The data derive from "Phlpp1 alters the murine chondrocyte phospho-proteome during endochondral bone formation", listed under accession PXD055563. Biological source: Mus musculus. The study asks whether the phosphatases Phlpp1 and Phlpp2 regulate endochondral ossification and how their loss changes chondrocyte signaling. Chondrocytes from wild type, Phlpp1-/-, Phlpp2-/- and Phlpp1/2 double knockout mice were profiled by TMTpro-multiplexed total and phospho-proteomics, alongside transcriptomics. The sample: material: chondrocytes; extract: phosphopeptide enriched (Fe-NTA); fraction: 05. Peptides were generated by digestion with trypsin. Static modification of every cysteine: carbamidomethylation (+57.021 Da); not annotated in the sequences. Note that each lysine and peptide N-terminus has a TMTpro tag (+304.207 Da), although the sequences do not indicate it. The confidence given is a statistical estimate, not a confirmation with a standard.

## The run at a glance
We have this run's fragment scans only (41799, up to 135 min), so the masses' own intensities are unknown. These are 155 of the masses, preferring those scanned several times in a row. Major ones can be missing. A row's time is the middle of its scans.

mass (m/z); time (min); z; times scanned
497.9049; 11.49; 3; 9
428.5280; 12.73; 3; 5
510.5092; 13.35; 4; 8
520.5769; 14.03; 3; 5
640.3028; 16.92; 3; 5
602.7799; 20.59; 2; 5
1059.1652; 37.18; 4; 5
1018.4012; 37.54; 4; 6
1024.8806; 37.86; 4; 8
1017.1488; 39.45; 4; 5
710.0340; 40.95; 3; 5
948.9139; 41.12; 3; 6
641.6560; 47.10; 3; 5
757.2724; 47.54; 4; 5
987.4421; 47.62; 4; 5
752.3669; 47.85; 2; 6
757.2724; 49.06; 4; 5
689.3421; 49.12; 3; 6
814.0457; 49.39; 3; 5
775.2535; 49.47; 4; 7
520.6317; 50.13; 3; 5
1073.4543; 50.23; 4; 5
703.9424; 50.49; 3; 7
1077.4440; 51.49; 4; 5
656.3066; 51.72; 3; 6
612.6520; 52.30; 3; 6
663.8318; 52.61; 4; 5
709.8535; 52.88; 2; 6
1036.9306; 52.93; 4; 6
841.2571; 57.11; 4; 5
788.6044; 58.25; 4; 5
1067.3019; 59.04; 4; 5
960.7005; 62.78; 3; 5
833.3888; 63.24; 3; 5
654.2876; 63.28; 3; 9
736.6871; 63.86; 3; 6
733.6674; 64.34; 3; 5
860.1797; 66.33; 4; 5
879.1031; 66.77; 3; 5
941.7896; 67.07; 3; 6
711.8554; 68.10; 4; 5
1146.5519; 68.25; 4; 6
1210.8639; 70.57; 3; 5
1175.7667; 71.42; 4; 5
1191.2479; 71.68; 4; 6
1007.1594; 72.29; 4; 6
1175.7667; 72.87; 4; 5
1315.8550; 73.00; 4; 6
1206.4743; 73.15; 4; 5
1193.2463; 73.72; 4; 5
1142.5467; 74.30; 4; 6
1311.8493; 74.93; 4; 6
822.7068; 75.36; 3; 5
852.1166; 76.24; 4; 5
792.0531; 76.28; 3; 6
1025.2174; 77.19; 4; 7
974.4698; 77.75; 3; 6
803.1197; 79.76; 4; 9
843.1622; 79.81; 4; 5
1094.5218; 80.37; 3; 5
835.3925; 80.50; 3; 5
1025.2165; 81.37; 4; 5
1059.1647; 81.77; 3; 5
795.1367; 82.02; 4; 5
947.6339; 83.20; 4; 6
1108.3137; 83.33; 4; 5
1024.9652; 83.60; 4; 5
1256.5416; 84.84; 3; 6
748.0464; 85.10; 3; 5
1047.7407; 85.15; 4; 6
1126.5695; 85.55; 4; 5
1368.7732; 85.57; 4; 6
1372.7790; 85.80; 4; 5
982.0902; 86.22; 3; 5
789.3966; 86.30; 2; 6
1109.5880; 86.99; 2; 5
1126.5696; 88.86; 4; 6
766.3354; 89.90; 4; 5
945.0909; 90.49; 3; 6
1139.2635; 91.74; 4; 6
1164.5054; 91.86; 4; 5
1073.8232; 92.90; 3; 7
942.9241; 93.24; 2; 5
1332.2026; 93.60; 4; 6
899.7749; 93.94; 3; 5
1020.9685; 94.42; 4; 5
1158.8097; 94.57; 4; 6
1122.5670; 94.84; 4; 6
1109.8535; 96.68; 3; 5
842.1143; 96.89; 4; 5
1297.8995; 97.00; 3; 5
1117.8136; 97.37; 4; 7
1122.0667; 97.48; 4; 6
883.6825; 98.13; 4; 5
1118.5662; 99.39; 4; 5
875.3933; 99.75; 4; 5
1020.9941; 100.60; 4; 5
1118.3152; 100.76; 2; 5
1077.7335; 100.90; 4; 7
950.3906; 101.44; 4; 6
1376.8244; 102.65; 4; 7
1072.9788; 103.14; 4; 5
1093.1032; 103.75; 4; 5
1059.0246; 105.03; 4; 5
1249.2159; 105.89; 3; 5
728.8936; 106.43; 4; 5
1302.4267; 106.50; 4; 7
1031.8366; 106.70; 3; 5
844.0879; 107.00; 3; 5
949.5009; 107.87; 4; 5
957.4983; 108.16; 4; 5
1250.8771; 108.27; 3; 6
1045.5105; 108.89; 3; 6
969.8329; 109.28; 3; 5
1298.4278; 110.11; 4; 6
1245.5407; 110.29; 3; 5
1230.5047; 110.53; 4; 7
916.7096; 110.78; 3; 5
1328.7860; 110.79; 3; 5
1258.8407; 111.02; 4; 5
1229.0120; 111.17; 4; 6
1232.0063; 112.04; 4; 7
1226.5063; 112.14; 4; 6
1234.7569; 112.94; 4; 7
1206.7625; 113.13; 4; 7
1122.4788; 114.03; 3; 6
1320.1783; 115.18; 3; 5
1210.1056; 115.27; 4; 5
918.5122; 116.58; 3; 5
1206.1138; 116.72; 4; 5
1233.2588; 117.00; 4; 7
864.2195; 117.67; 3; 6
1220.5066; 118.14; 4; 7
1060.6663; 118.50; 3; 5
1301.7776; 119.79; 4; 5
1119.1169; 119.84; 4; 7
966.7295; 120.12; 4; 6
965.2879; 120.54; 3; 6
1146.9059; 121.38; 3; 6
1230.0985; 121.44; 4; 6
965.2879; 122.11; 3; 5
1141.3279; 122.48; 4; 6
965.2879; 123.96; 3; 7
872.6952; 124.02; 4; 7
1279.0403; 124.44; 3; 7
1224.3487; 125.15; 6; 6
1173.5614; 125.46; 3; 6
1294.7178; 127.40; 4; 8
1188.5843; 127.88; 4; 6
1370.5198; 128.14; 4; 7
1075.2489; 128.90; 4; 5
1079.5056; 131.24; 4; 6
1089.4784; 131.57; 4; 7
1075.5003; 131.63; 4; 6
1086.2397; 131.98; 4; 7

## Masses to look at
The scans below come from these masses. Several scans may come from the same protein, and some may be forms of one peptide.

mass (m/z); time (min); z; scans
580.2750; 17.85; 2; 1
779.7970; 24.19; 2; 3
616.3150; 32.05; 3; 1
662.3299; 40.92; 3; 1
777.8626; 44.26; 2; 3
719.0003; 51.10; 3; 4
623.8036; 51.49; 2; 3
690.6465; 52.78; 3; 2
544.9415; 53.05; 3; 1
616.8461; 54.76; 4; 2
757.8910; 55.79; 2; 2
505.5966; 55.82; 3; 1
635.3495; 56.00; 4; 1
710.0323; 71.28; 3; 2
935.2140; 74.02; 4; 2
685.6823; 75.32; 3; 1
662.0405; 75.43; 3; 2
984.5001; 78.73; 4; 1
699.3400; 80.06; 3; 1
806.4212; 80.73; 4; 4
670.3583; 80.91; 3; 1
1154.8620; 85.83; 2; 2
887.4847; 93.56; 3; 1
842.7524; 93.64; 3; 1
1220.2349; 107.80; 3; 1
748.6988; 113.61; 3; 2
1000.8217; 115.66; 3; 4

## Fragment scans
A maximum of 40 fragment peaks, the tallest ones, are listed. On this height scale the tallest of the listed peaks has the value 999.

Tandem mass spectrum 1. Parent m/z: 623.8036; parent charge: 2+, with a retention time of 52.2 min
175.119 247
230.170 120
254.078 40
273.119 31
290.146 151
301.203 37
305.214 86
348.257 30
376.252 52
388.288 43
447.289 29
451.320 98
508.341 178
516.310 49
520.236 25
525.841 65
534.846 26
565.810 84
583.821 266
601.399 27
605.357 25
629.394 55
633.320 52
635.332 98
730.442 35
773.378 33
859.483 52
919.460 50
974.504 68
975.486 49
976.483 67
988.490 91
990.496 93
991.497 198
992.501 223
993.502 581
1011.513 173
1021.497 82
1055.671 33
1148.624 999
Labelled peaks: 175.119 is y1; 290.146 is y2; 520.236 is y4; 633.320 is y5; 376.252 is b1; 447.289 is b2; 273.119 is y2-NH3; 773.378 is y7-H3PO4; 516.310 is b3-H3PO4; 629.394 is b4-H3PO4; 730.442 is b5-H3PO4; 859.483 is b6-H3PO4; 974.504 is b7-H3PO4; 348.257 is a1; 305.214 is cleaved tag
Best match: AAS(ph)LTEDR
How sure: almost certain, 99%

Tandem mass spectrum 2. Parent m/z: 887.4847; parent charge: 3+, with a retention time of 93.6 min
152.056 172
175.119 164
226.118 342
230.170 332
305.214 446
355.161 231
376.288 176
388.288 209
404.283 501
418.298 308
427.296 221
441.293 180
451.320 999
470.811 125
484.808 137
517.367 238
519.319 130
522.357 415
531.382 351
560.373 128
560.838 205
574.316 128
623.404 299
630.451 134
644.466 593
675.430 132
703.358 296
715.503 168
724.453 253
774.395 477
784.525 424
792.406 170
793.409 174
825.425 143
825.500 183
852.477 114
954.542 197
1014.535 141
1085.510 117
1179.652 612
Labelled peaks: 451.320 is y1; 522.357 is y2; 623.404 is y3; 724.453 is y4; 825.500 is y5; 954.542 is y6; 1179.652 is y8; 418.298 is b1; 531.382 is b2; 644.466 is b3; 715.503 is b4; 784.525 is b5-H3PO4; 226.118 is int. PQ; 355.161 is int. PQE; 305.214 is cleaved tag
Best match: ILIAS(ph)PSSTQVPQETTTAK
How sure: almost certain, 98%

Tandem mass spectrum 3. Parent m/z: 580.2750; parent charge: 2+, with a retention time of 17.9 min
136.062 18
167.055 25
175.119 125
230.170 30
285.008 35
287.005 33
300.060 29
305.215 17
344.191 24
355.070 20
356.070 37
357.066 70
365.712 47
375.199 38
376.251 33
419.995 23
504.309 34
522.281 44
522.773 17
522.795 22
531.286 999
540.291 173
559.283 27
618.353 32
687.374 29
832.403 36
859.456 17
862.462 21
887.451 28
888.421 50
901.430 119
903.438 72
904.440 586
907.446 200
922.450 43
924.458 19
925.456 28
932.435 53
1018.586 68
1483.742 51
Labelled peaks: 175.119 is y1; 375.199 is y3; 376.251 is b1; 618.353 is b4; 687.374 is b5-H3PO4; 887.451 is b7-H3PO4; 531.286 is prec-H3PO4++; 305.215 is cleaved tag
Best match: AANGS(ph)AER
How sure: almost certain, 98%

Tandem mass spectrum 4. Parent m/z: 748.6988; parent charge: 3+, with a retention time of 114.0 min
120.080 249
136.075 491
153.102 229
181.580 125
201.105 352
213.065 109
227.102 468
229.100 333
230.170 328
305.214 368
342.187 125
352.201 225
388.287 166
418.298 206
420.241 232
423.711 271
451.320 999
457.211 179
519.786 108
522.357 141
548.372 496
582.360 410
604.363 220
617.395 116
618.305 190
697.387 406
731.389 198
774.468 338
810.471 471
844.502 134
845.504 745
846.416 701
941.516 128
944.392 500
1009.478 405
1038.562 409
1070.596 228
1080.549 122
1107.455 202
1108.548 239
Labelled peaks: 451.320 is y1; 582.360 is y2; 697.387 is y3; 810.471 is y4; 941.516 is y5; 1038.562 is y6; 519.786 is y6++; 420.241 is b1; 944.392 is b5; 1107.455 is b6; 618.305 is b3-H3PO4; 731.389 is b4-H3PO4; 846.416 is b5-H3PO4; 1009.478 is b6-H3PO4; 1108.548 is b7-H3PO4; 201.105 is int. PM-CO; 229.100 is int. PM; 342.187 is int. PML; 457.211 is int. PMLD; 136.075 is imm. Y; 305.214 is cleaved tag
Best match: DES(ph)IDYVPMLDMK
How sure: almost certain, 99%

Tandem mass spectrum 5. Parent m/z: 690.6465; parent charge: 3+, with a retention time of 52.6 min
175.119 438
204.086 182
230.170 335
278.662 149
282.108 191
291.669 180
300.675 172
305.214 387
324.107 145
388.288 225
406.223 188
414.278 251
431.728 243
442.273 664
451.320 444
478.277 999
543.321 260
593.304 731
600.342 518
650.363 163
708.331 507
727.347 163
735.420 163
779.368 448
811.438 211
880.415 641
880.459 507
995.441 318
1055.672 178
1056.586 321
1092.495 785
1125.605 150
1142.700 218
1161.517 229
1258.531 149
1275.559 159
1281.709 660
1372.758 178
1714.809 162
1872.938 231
Labelled peaks: none
Best match: no confident match

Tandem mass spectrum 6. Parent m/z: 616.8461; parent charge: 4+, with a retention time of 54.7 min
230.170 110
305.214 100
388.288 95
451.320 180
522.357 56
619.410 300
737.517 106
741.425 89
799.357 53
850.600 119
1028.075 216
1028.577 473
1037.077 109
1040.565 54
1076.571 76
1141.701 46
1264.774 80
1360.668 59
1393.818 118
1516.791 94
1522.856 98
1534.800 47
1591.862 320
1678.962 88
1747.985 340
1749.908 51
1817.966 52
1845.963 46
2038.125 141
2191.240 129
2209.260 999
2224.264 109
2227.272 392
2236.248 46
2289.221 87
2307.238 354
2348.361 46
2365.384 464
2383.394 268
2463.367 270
Labelled peaks: 451.320 is y1; 522.357 is y2; 619.410 is y3; 737.517 is b1; 850.600 is b2; 1264.774 is b6; 1393.818 is b7; 1522.856 is b8; 1678.962 is b9; 1845.963 is b10; 1516.791 is y11-H3PO4; 1747.985 is b10-H3PO4; 1817.966 is a10; 305.214 is cleaved tag
Best match: KLPTSEEERS(ph)PAK
How sure: almost certain, 99%

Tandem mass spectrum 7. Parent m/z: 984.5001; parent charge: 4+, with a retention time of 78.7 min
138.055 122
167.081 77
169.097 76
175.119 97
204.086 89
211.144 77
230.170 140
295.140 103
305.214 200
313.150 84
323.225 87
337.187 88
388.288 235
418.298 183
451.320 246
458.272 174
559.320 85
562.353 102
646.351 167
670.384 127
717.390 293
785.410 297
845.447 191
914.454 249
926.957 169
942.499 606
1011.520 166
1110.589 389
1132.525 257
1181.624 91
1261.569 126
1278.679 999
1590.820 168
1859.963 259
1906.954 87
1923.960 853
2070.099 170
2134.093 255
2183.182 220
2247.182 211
Labelled peaks: 175.119 is y1; 458.272 is y4; 559.320 is y5; 646.351 is y6; 717.390 is y7; 845.447 is y8; 942.499 is y9; 418.298 is b1; 670.384 is b3; 785.410 is b4; 914.454 is b5; 1132.525 is b7; 1261.569 is b8; 1923.960 is b11; 2134.093 is b13; 2247.182 is b14; 1011.520 is y10-H3PO4; 1110.589 is y11-H3PO4; 1181.624 is y12-H3PO4; 1278.679 is y13-H3PO4; 1590.820 is y16-H3PO4; 1859.963 is b11-CH4SO; 2070.099 is b13-CH4SO; 2183.182 is b14-CH4SO; 169.097 is int. PA; 211.144 is int. PL; 295.140 is int. PSQ-H2O; 313.150 is int. PSQ; 562.353 is int. EK; 305.214 is cleaved tag
Best match: LHDDEAM(ox)ETEKPLLPSQPAVS(ph)PQASTPVSR
How sure: almost certain, 99%

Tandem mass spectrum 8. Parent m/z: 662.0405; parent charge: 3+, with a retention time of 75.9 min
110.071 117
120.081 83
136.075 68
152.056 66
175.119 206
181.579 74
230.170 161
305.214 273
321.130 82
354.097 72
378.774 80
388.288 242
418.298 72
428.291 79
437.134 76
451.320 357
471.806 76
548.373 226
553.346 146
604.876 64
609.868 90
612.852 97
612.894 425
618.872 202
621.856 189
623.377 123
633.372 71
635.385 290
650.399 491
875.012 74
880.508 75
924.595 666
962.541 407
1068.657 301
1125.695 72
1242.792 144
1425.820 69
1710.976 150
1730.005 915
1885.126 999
Labelled peaks: 175.119 is y1; 553.346 is y5; 650.399 is y6; 962.541 is y9; 428.291 is b5++; 633.372 is y6-NH3; 1425.820 is y14-H3PO4; 924.595 is b6-H3PO4; 618.872 is b9-H3PO4++; 305.214 is cleaved tag
Best match: RPLIAS(ph)PSQPPPALR
How sure: highly likely, 90%

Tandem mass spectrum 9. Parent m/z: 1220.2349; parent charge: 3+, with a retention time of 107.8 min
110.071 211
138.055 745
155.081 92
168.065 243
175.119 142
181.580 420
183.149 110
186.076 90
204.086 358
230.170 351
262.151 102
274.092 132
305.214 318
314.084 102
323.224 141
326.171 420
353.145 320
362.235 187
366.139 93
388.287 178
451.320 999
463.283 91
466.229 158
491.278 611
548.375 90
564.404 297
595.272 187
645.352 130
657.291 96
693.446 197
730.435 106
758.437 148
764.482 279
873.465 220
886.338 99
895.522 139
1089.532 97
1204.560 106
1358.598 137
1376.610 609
Labelled peaks: 451.320 is y1; 564.404 is y2; 693.446 is y3; 764.482 is y4; 895.522 is y5; 362.235 is b1; 491.278 is b2; 645.352 is b4; 758.437 is b5; 873.465 is b6; 1089.532 is b8; 1204.560 is b9; 1376.610 is b11; 1358.598 is b11-H2O; 463.283 is a2; 155.081 is int. PG; 326.171 is int. PLD; 657.291 is int. PLDMAE; 305.214 is cleaved tag
Best match: GEPGLDSEDGDPAS(ph)DLEGPSEPLDMAEIK
How sure: about even, 50%
Other possibilities: GEPGLDSEDGDPASDLEGPS(ph)EPLDMAEIK, about even, 40%

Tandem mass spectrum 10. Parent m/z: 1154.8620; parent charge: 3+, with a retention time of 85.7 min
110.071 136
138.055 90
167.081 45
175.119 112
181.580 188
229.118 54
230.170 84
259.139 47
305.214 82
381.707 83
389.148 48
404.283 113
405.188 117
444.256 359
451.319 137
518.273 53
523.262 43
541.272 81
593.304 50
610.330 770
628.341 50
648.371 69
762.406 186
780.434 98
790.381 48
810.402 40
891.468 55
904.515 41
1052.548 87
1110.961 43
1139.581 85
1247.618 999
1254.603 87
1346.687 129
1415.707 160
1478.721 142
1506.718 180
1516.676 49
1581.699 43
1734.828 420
Labelled peaks: 175.119 is y1; 444.256 is y4; 762.406 is b4; 381.707 is b4++; 1247.618 is b9; 1346.687 is b10; 1506.718 is b11; 810.402 is b12++; 1734.828 is b13; 259.139 is y2-NH3; 610.330 is y6-H3PO4; 780.434 is y8-H3PO4; 1052.548 is y11-H3PO4; 1139.581 is y12-H3PO4; 1254.603 is y13-H3PO4; 1478.721 is a11; 229.118 is int. ID; 389.148 is int. CID; 305.214 is cleaved tag
Best match: GREDAVAEDVCIDLTCDSGSQAVPS(ph)PATR isolated at M+2
How sure: highly likely, 90%

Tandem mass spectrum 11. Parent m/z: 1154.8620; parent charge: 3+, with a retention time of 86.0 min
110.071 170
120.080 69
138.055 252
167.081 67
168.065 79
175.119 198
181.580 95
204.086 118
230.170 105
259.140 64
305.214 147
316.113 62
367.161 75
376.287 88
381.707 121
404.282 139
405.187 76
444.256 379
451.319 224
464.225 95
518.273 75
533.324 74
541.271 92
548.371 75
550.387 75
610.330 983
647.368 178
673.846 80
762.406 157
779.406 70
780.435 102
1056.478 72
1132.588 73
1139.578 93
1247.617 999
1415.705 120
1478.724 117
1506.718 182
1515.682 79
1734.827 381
Labelled peaks: 175.119 is y1; 444.256 is y4; 762.406 is b4; 381.707 is b4++; 1132.588 is b8; 1247.617 is b9; 673.846 is b10++; 1506.718 is b11; 1734.827 is b13; 259.140 is y2-NH3; 610.330 is y6-H3PO4; 780.435 is y8-H3PO4; 1139.578 is y12-H3PO4; 1515.682 is y15-H3PO4; 1478.724 is a11; 316.113 is int. EDA; 305.214 is cleaved tag
Best match: GREDAVAEDVCIDLTCDSGSQAVPS(ph)PATR isolated at M+2
How sure: highly likely, 90%

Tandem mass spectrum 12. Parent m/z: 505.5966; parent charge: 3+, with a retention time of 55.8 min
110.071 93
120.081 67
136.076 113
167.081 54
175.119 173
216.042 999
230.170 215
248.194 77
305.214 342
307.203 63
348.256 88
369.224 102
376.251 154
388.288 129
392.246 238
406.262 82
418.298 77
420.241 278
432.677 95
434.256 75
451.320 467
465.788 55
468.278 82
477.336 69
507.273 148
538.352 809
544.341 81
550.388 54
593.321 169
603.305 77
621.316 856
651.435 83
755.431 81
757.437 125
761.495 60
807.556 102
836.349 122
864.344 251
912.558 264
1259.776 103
Labelled peaks: 451.320 is y1; 538.352 is y2; 651.435 is y3; 420.241 is b1; 507.273 is b2; 621.316 is b3; 864.344 is b4; 603.305 is b3-H2O; 392.246 is a1; 593.321 is a3; 836.349 is a4; 136.076 is imm. Y; 216.042 is imm. Y(ph); 305.214 is cleaved tag
Best match: DSNY(ph)ISK
How sure: almost certain, 99%

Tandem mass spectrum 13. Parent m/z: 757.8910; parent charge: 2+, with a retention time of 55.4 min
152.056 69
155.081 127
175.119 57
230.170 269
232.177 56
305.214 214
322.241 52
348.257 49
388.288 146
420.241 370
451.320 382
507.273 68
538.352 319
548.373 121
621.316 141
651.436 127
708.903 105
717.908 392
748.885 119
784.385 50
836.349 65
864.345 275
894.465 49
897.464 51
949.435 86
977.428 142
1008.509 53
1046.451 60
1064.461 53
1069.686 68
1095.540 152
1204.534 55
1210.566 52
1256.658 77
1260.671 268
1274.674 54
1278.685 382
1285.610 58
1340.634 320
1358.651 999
The same neutral mass as scan 12, in a different charge state and at about the same time. Recurring here: that scan's b1, b2, b3, b4, y1, y2 and y3.
Labelled peaks: 451.320 is y1; 538.352 is y2; 651.436 is y3; 894.465 is y4; 1008.509 is y5; 1095.540 is y6; 420.241 is b1; 507.273 is b2; 621.316 is b3; 864.345 is b4; 977.428 is b5; 1064.461 is b6; 1046.451 is b6-H2O; 836.349 is a4; 949.435 is a5; 708.903 is prec-H3PO4++; 748.885 is prec-H2O++; 305.214 is cleaved tag
Best match: DSNY(ph)ISK
How sure: almost certain, 99%

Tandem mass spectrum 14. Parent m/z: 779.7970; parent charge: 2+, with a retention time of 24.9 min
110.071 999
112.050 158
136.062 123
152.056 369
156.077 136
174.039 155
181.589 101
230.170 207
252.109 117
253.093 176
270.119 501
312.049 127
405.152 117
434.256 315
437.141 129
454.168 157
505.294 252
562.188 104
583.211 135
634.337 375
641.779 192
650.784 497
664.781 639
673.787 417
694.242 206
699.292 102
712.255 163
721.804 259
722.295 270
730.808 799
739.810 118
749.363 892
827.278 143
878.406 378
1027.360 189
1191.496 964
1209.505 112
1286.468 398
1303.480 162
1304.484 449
Labelled peaks: 270.119 is y2; 434.256 is b1; 505.294 is b2; 634.337 is b3; 749.363 is b4; 878.406 is b5; 252.109 is y2-H2O; 253.093 is y2-NH3; 454.168 is y4-H3PO4; 583.211 is y5-H3PO4; 712.255 is y6-H3PO4; 827.278 is y7-H3PO4; 1027.360 is y9-H3PO4; 1191.496 is b8-H3PO4; 664.781 is b9-H3PO4++; 730.808 is prec-H3PO4++; 110.071 is imm. H
Best match: EAEDEES(ph)DHN
How sure: almost certain, 99%

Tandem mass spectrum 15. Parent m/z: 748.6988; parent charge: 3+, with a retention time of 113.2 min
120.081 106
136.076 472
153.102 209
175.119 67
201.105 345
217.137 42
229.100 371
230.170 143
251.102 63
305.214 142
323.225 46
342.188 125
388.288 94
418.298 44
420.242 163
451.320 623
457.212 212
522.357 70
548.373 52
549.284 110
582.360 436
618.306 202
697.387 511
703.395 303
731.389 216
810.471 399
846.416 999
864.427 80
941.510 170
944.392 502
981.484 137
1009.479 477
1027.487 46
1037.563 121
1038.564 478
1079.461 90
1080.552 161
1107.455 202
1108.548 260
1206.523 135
Same precursor as scan 4. The peaks in common include that scan's b5, b6, y1, y2, y3, y4, y5 and y6.
Labelled peaks: 451.320 is y1; 582.360 is y2; 697.387 is y3; 810.471 is y4; 941.510 is y5; 1038.564 is y6; 420.242 is b1; 549.284 is b2; 944.392 is b5; 1107.455 is b6; 1206.523 is b7; 618.306 is b3-H3PO4; 731.389 is b4-H3PO4; 846.416 is b5-H3PO4; 1009.479 is b6-H3PO4; 1108.548 is b7-H3PO4; 1079.461 is a6; 201.105 is int. PM-CO; 229.100 is int. PM; 457.212 is int. PMLD; 136.076 is imm. Y; 305.214 is cleaved tag
Best match: DES(ph)IDYVPMLDMK
How sure: almost certain, 99%

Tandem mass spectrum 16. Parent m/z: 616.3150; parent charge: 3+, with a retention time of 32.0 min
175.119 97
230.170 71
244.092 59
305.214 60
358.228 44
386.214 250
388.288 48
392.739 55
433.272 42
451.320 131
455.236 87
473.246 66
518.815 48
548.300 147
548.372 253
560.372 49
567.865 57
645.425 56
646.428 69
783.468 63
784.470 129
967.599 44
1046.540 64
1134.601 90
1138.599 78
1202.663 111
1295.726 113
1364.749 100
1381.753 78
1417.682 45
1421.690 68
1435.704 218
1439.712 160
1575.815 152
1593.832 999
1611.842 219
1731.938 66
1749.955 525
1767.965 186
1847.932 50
Labelled peaks: 175.119 is y1; 386.214 is y3; 433.272 is b1; 548.300 is b2; 455.236 is y4-H3PO4; 305.214 is cleaved tag
Best match: QDAAGKDS(ph)PNR
How sure: highly likely, 90%

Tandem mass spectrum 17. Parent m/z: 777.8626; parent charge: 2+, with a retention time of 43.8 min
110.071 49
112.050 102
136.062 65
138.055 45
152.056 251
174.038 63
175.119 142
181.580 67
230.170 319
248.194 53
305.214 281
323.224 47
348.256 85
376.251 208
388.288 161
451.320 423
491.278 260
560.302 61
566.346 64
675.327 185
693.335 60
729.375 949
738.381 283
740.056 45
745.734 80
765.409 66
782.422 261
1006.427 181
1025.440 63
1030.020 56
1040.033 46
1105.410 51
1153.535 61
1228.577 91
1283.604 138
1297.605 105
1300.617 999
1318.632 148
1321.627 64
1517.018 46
Labelled peaks: 451.320 is y1; 566.346 is y2; 782.422 is y4; 376.251 is b1; 491.278 is b2; 560.302 is b3-H3PO4; 675.327 is b4-H3PO4; 1006.427 is b7-H3PO4; 348.256 is a1; 305.214 is cleaved tag
Best match: ADS(ph)DSEDK
How sure: almost certain, 98%

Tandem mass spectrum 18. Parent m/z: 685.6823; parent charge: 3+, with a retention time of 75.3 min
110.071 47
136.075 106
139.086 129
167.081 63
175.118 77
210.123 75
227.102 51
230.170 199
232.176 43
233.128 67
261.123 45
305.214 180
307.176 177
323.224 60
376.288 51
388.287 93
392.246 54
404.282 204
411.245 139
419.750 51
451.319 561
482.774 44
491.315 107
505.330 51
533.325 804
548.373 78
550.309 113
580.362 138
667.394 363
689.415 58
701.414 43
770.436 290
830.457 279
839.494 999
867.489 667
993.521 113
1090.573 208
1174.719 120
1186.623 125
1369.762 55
Labelled peaks: 451.319 is y1; 580.362 is y2; 667.394 is y3; 830.457 is y4; 993.521 is y5; 1090.573 is y6; 404.282 is b1; 533.325 is b2; 701.414 is b4; 770.436 is b5-H3PO4; 867.489 is b6-H3PO4; 376.288 is a1; 505.330 is a2; 227.102 is int. EP; 233.128 is int. PY-CO; 261.123 is int. PY; 136.075 is imm. Y; 305.214 is cleaved tag
Best match: VEPAS(ph)PPYYSEK
How sure: almost certain, 99%

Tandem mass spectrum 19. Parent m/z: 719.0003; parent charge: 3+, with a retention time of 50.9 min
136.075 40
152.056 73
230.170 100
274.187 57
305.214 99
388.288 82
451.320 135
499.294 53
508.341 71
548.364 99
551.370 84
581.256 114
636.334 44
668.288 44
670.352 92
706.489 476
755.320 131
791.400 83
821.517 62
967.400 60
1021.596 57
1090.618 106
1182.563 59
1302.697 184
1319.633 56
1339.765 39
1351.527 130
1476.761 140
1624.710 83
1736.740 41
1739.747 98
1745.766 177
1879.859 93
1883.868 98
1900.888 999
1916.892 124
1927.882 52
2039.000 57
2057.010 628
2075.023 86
Labelled peaks: 451.320 is y1; 706.489 is y3; 821.517 is y4; 1021.596 is y6; 1090.618 is y7-H3PO4; 1302.697 is y9-H3PO4; 1476.761 is y11-H3PO4; 305.214 is cleaved tag
Best match: CDSSPDS(ph)AEDVRK isolated at M+1
How sure: about even, 50%
Other possibilities: CDSS(ph)PDSAEDVRK isolated at M+1, less likely, 15%

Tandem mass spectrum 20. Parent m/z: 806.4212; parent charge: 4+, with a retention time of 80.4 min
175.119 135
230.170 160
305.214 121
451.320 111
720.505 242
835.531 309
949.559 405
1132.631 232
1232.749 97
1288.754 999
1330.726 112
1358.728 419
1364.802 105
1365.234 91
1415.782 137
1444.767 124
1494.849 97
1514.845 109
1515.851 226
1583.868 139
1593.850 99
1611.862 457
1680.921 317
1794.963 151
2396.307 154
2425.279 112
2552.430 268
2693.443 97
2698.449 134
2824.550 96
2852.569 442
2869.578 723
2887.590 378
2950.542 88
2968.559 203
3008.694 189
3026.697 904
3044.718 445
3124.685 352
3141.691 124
Labelled peaks: 175.119 is y1; 720.505 is y3; 835.531 is y4; 1288.754 is y8; 1514.845 is y10; 1330.726 is b6; 1444.767 is b7; 1583.868 is y11-H3PO4; 1680.921 is y12-H3PO4; 1794.963 is y13-H3PO4; 2552.430 is y17-H3PO4; 1232.749 is b6-H3PO4; 305.214 is cleaved tag
Best match: TS(ph)PLKDNPS(ph)PEPQLDDIKR
How sure: highly likely, 95%

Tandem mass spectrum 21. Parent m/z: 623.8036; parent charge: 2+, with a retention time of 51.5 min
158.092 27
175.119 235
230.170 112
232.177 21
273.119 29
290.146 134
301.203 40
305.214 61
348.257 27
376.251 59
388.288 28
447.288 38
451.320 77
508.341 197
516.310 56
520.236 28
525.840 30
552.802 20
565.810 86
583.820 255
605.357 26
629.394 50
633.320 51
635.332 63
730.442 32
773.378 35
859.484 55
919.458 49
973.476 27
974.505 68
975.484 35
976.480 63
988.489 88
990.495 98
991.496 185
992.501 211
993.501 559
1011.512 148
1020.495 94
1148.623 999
The same precursor as scan 1. The peaks in common include that scan's b1, b2, y1, y2, y4 and y5.
Labelled peaks: 175.119 is y1; 290.146 is y2; 520.236 is y4; 633.320 is y5; 376.251 is b1; 447.288 is b2; 158.092 is y1-NH3; 273.119 is y2-NH3; 773.378 is y7-H3PO4; 516.310 is b3-H3PO4; 629.394 is b4-H3PO4; 730.442 is b5-H3PO4; 859.484 is b6-H3PO4; 974.505 is b7-H3PO4; 348.257 is a1; 305.214 is cleaved tag
Best match: AAS(ph)LTEDR
How sure: almost certain, 99%

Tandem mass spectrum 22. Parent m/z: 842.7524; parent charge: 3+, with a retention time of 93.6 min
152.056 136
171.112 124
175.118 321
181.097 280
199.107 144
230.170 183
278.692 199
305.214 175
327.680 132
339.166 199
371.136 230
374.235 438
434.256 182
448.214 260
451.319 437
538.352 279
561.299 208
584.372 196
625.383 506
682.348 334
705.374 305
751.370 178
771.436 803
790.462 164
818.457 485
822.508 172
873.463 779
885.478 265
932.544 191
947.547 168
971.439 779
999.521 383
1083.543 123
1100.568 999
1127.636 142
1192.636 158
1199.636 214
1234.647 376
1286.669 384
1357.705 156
Labelled peaks: 175.118 is y1; 181.097 is y3++; 448.214 is y4; 561.299 is y5; 771.436 is y7; 885.478 is y8; 999.521 is y9; 1100.568 is y10; 1199.636 is y11; 1286.669 is y12; 1357.705 is y13; 682.348 is b3; 971.439 is b6; 1083.543 is y10-NH3; 584.372 is b3-H3PO4; 751.370 is b4-H2O; 873.463 is b6-H3PO4; 171.112 is int. PT-CO; 199.107 is int. PT; 305.214 is cleaved tag
Best match: S(ph)PISSDPTASVTNNPILSADR
How sure: almost certain, 99%

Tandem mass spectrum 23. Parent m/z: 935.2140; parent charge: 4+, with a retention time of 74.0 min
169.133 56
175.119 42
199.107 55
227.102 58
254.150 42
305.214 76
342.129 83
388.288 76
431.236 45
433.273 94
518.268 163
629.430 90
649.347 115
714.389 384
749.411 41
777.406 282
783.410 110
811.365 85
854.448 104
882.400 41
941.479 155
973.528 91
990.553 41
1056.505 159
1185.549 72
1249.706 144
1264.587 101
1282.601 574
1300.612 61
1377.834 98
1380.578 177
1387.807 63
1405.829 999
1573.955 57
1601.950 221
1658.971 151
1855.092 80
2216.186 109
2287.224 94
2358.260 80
Labelled peaks: 175.119 is y1; 431.236 is y3; 518.268 is y4; 714.389 is y6; 1380.578 is y12; 433.273 is b1; 649.347 is b3; 777.406 is b4; 973.528 is b6; 1405.829 is b7; 1601.950 is b9; 1658.971 is b10; 1855.092 is b12; 2216.186 is b15; 2287.224 is b16; 2358.260 is b17; 783.410 is y7-H3PO4; 854.448 is y8-H3PO4; 941.479 is y9-H3PO4; 1056.505 is y10-H3PO4; 1185.549 is y11-H3PO4; 1282.601 is y12-H3PO4; 1387.807 is b7-H2O; 749.411 is a4; 1377.834 is a7; 1573.955 is a9; 199.107 is int. PE-CO; 227.102 is int. PE; 254.150 is int. PVG; 342.129 is int. PED; 629.430 is int. PVK; 305.214 is cleaved tag
Best match: QSEQPVKPVGPVMDDAAPEDSAS(ph)PVSQQR
How sure: almost certain, 99%

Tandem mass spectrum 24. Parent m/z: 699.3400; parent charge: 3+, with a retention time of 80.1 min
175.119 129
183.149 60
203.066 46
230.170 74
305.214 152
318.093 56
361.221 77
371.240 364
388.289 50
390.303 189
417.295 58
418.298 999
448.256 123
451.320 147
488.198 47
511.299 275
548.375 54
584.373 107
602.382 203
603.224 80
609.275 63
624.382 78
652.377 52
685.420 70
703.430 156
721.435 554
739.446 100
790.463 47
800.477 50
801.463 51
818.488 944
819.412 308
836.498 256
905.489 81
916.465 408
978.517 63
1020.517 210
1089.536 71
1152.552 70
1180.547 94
Labelled peaks: 175.119 is y1; 371.240 is y3; 609.275 is y5; 819.412 is y7; 916.465 is y8; 418.298 is b1; 602.382 is b3; 703.430 is b4; 790.463 is b5; 905.489 is b6; 1020.517 is b7; 1180.547 is b8; 511.299 is y5-H3PO4; 624.382 is y6-H3PO4; 721.435 is y7-H3PO4; 361.221 is y7-H3PO4++; 818.488 is y8-H3PO4; 978.517 is y9-H3PO4; 584.373 is b3-H2O; 685.420 is b4-H2O; 390.303 is a1; 1152.552 is a8; 203.066 is int. SD; 318.093 is int. SDD; 488.198 is int. PSTSD; 603.224 is int. PSTSDD; 305.214 is cleaved tag
Best match: LPSTSDDCPPIGT(ph)PVR
How sure: almost certain, 99%

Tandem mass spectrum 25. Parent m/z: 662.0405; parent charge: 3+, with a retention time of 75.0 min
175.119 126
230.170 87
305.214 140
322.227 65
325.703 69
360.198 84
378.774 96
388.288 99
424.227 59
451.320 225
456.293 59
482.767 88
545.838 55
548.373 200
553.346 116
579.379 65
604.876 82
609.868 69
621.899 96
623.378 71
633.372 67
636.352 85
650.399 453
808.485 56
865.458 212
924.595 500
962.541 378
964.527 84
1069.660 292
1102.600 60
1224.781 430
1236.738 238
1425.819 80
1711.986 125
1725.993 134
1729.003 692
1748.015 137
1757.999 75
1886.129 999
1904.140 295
Same precursor as scan 8. Recurring here: that scan's y1, y5, y6 and y9.
Labelled peaks: 175.119 is y1; 456.293 is y4; 553.346 is y5; 650.399 is y6; 325.703 is y6++; 962.541 is y9; 633.372 is y6-NH3; 1425.819 is y14-H3PO4; 924.595 is b6-H3PO4; 1102.600 is b7-NH3; 1236.738 is b9-H3PO4; 305.214 is cleaved tag
Best match: RPLIAS(ph)PSQPPPALR
How sure: highly likely, 90%

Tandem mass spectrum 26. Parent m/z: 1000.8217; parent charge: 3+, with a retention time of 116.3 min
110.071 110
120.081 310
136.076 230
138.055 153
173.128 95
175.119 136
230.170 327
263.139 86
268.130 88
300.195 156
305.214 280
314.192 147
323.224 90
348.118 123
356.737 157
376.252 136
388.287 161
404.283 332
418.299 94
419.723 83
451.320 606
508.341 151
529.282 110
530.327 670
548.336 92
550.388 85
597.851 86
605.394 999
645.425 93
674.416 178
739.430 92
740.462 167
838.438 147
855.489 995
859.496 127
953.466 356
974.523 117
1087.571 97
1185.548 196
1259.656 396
Labelled peaks: 451.320 is y1; 508.341 is y2; 605.394 is y3; 404.283 is b1; 838.438 is b5; 953.466 is b6; 674.416 is y4-H3PO4; 859.496 is y6-H3PO4; 530.327 is b3-H3PO4; 740.462 is b5-H3PO4; 855.489 is b6-H3PO4; 1185.548 is b8-H2O; 136.076 is imm. Y; 305.214 is cleaved tag
Best match: VGS(ph)PLDYSLVDLPSTNGQS(ph)PGK isolated at M+1
How sure: highly likely, 85%

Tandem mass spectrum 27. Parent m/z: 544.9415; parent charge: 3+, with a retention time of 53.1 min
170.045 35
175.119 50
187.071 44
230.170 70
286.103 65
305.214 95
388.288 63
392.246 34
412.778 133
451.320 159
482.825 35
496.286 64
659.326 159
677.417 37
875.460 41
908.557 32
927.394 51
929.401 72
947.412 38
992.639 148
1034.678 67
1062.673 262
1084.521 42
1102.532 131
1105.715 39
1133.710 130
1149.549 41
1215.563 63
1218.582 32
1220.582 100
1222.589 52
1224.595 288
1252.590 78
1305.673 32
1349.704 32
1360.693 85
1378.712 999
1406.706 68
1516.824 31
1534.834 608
Labelled peaks: 175.119 is y1; 392.246 is b1; 412.778 is b2++; 496.286 is b3++; 305.214 is cleaved tag
Best match: SKS(ph)RS(ph)GSR
How sure: less likely, 10%
Other possibilities: SKSRS(ph)GS(ph)R, less likely, 10%; SKS(ph)RSGS(ph)R, less likely, 10%

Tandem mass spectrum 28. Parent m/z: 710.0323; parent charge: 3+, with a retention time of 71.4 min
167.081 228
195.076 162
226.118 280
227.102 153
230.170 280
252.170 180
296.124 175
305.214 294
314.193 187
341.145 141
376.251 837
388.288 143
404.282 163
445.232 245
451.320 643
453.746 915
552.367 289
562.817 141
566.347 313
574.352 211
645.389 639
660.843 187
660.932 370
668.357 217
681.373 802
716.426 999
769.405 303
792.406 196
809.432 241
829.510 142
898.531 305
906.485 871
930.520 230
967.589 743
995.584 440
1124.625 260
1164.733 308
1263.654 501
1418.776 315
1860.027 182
Labelled peaks: none
Best match: unknown

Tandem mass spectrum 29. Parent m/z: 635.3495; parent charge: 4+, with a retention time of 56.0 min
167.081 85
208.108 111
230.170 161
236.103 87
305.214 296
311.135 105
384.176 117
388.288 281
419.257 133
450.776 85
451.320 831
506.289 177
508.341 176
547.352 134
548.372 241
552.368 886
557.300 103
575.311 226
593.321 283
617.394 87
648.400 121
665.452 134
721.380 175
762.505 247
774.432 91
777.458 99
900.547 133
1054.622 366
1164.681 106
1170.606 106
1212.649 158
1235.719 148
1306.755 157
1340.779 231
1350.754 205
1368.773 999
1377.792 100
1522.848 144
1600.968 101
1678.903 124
Labelled peaks: 451.320 is y1; 552.368 is y2; 665.452 is y3; 762.505 is y4; 1170.606 is y8; 419.257 is b1; 506.289 is b2; 593.321 is b3; 721.380 is b4; 1368.773 is b8; 1522.848 is b10; 575.311 is b3-H2O; 1350.754 is b8-H2O; 1678.903 is b12-H3PO4; 1340.779 is a8; 547.352 is int. GGK; 648.400 is int. TGGK; 305.214 is cleaved tag
Best match: NSSQTGGKPGSS(ph)PITK
How sure: more likely than not, 80%
Other possibilities: NSSQTGGKPGS(ph)SPITK, less likely, 20%

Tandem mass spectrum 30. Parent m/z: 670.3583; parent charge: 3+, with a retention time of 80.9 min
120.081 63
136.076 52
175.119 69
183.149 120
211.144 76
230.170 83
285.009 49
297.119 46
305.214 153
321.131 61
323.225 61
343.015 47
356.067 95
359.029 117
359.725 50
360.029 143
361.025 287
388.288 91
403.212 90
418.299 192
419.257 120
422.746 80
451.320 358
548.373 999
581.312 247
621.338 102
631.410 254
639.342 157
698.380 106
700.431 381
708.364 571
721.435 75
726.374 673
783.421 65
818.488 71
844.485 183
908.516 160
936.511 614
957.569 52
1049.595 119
Labelled peaks: 451.320 is y1; 548.373 is y2; 419.257 is b1; 639.342 is b3; 726.374 is b4; 936.511 is b6; 1049.595 is b7; 631.410 is y3-H3PO4; 359.725 is y4-H3PO4++; 621.338 is b3-H2O; 708.364 is b4-H2O; 698.380 is a4; 908.516 is a6; 183.149 is int. PL-CO; 211.144 is int. PL; 136.076 is imm. Y; 305.214 is cleaved tag
Best match: NYGSPLISGST(ph)PK
How sure: highly likely, 90%
Other possibilities: NYGSPLISGS(ph)TPK, less likely, 5%

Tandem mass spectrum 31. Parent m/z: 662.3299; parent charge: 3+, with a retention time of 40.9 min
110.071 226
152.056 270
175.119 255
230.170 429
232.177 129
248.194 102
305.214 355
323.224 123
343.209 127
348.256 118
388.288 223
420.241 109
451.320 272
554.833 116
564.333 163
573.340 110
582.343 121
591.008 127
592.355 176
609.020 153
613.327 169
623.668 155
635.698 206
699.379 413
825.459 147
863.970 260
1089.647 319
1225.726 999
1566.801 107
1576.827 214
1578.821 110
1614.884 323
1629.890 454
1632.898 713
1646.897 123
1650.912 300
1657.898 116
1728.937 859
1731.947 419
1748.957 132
Labelled peaks: 175.119 is y1; 343.209 is y3; 699.379 is y7; 305.214 is cleaved tag
Best match: S(ph)QSKS(ph)PTGTPAR
How sure: about even, 50%
Other possibilities: SQS(ph)KS(ph)PTGTPAR, less likely, 25%; SQSKS(ph)PTGT(ph)PAR, less likely, 5%

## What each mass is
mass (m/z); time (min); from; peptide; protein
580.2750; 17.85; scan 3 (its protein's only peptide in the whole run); AANGS(ph)AER; Hs3st4 (rests on one peptide)
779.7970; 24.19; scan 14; EAEDEES(ph)DHN; Eif4g1
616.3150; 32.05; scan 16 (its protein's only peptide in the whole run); QDAAGKDS(ph)PNR; Sipa1l3 (rests on one peptide)
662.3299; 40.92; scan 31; S(ph)QSKS(ph)PTGTPAR (only a guess); Tra2a, if the peptide is right
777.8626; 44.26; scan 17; ADS(ph)DSEDK; Cbx1
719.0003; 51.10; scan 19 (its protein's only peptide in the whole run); CDSSPDS(ph)AEDVRK isolated at M+1 (uncertain); AHSG of Bos taurus, a contaminant, if the peptide is right (rests on one peptide)
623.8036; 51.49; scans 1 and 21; AAS(ph)LTEDR; Eif4g1
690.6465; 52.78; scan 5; unlabelled; -
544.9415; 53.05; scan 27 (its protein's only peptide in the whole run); SKS(ph)RS(ph)GSR (only a guess); Srsf5, if the peptide is right (rests on one peptide)
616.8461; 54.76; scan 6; KLPTSEEERS(ph)PAK; Tp53bp1
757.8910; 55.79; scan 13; DSNY(ph)ISK; Pdgfrb
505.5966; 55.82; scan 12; DSNY(ph)ISK; Pdgfrb
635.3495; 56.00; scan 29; NSSQTGGKPGSS(ph)PITK (site uncertain); Med1
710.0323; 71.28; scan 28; unlabelled; -
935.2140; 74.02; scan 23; QSEQPVKPVGPVMDDAAPEDSAS(ph)PVSQQR; Tp53bp1
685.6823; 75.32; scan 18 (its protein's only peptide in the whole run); VEPAS(ph)PPYYSEK; Pparg (rests on one peptide)
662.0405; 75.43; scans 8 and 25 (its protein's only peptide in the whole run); RPLIAS(ph)PSQPPPALR; Uhrf1 (rests on one peptide)
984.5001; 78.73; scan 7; LHDDEAM(ox)ETEKPLLPSQPAVS(ph)PQASTPVSR; Tp53bp1
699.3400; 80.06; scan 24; LPSTSDDCPPIGT(ph)PVR; Med1
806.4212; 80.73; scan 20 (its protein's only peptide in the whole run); TS(ph)PLKDNPS(ph)PEPQLDDIKR; Eaf1 (rests on one peptide)
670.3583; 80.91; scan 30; NYGSPLISGST(ph)PK (site uncertain); Med1
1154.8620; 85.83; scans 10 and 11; GREDAVAEDVCIDLTCDSGSQAVPS(ph)PATR isolated at M+2; Tp53bp1
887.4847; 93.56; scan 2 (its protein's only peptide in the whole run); ILIAS(ph)PSSTQVPQETTTAK; Hif1a (rests on one peptide)
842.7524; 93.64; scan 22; S(ph)PISSDPTASVTNNPILSADR; Med1
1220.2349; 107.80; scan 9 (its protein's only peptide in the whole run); GEPGLDSEDGDPAS(ph)DLEGPSEPLDMAEIK (site uncertain); Adar (rests on one peptide)
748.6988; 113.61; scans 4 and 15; DES(ph)IDYVPMLDMK; Pdgfrb
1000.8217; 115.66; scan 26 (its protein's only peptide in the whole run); VGS(ph)PLDYSLVDLPSTNGQS(ph)PGK isolated at M+1; Rsf1 (rests on one peptide)

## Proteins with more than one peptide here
- Scans 1, 14 and 21: 2 peptides of Eukaryotic translation initiation factor 4 gamma 1 (Eif4g1, Q6NZJ6). These scans cover residues 1209-1216 and 1591-1600 of its 1600 residues.
- Scans 4, 12, 13 and 15: 2 peptides of Platelet-derived growth factor receptor beta (Pdgfrb, P05622). These scans cover residues 745-757 and 853-859 of its 1098 residues.
- Scans 6, 7, 10, 11 and 23: 4 peptides of TP53-binding protein 1 (Tp53bp1, P70399). These scans cover residues 409-438, 598-626, 1074-1102 and 1666-1678 of its 1969 residues.
- Scans 22, 24, 29 and 30: 4 peptides of Mediator of RNA polymerase II transcription subunit 1 (Med1, Q925J9). These scans cover residues 793-808, 1147-1162, 1432-1444 and 1530-1550 of its 1575 residues.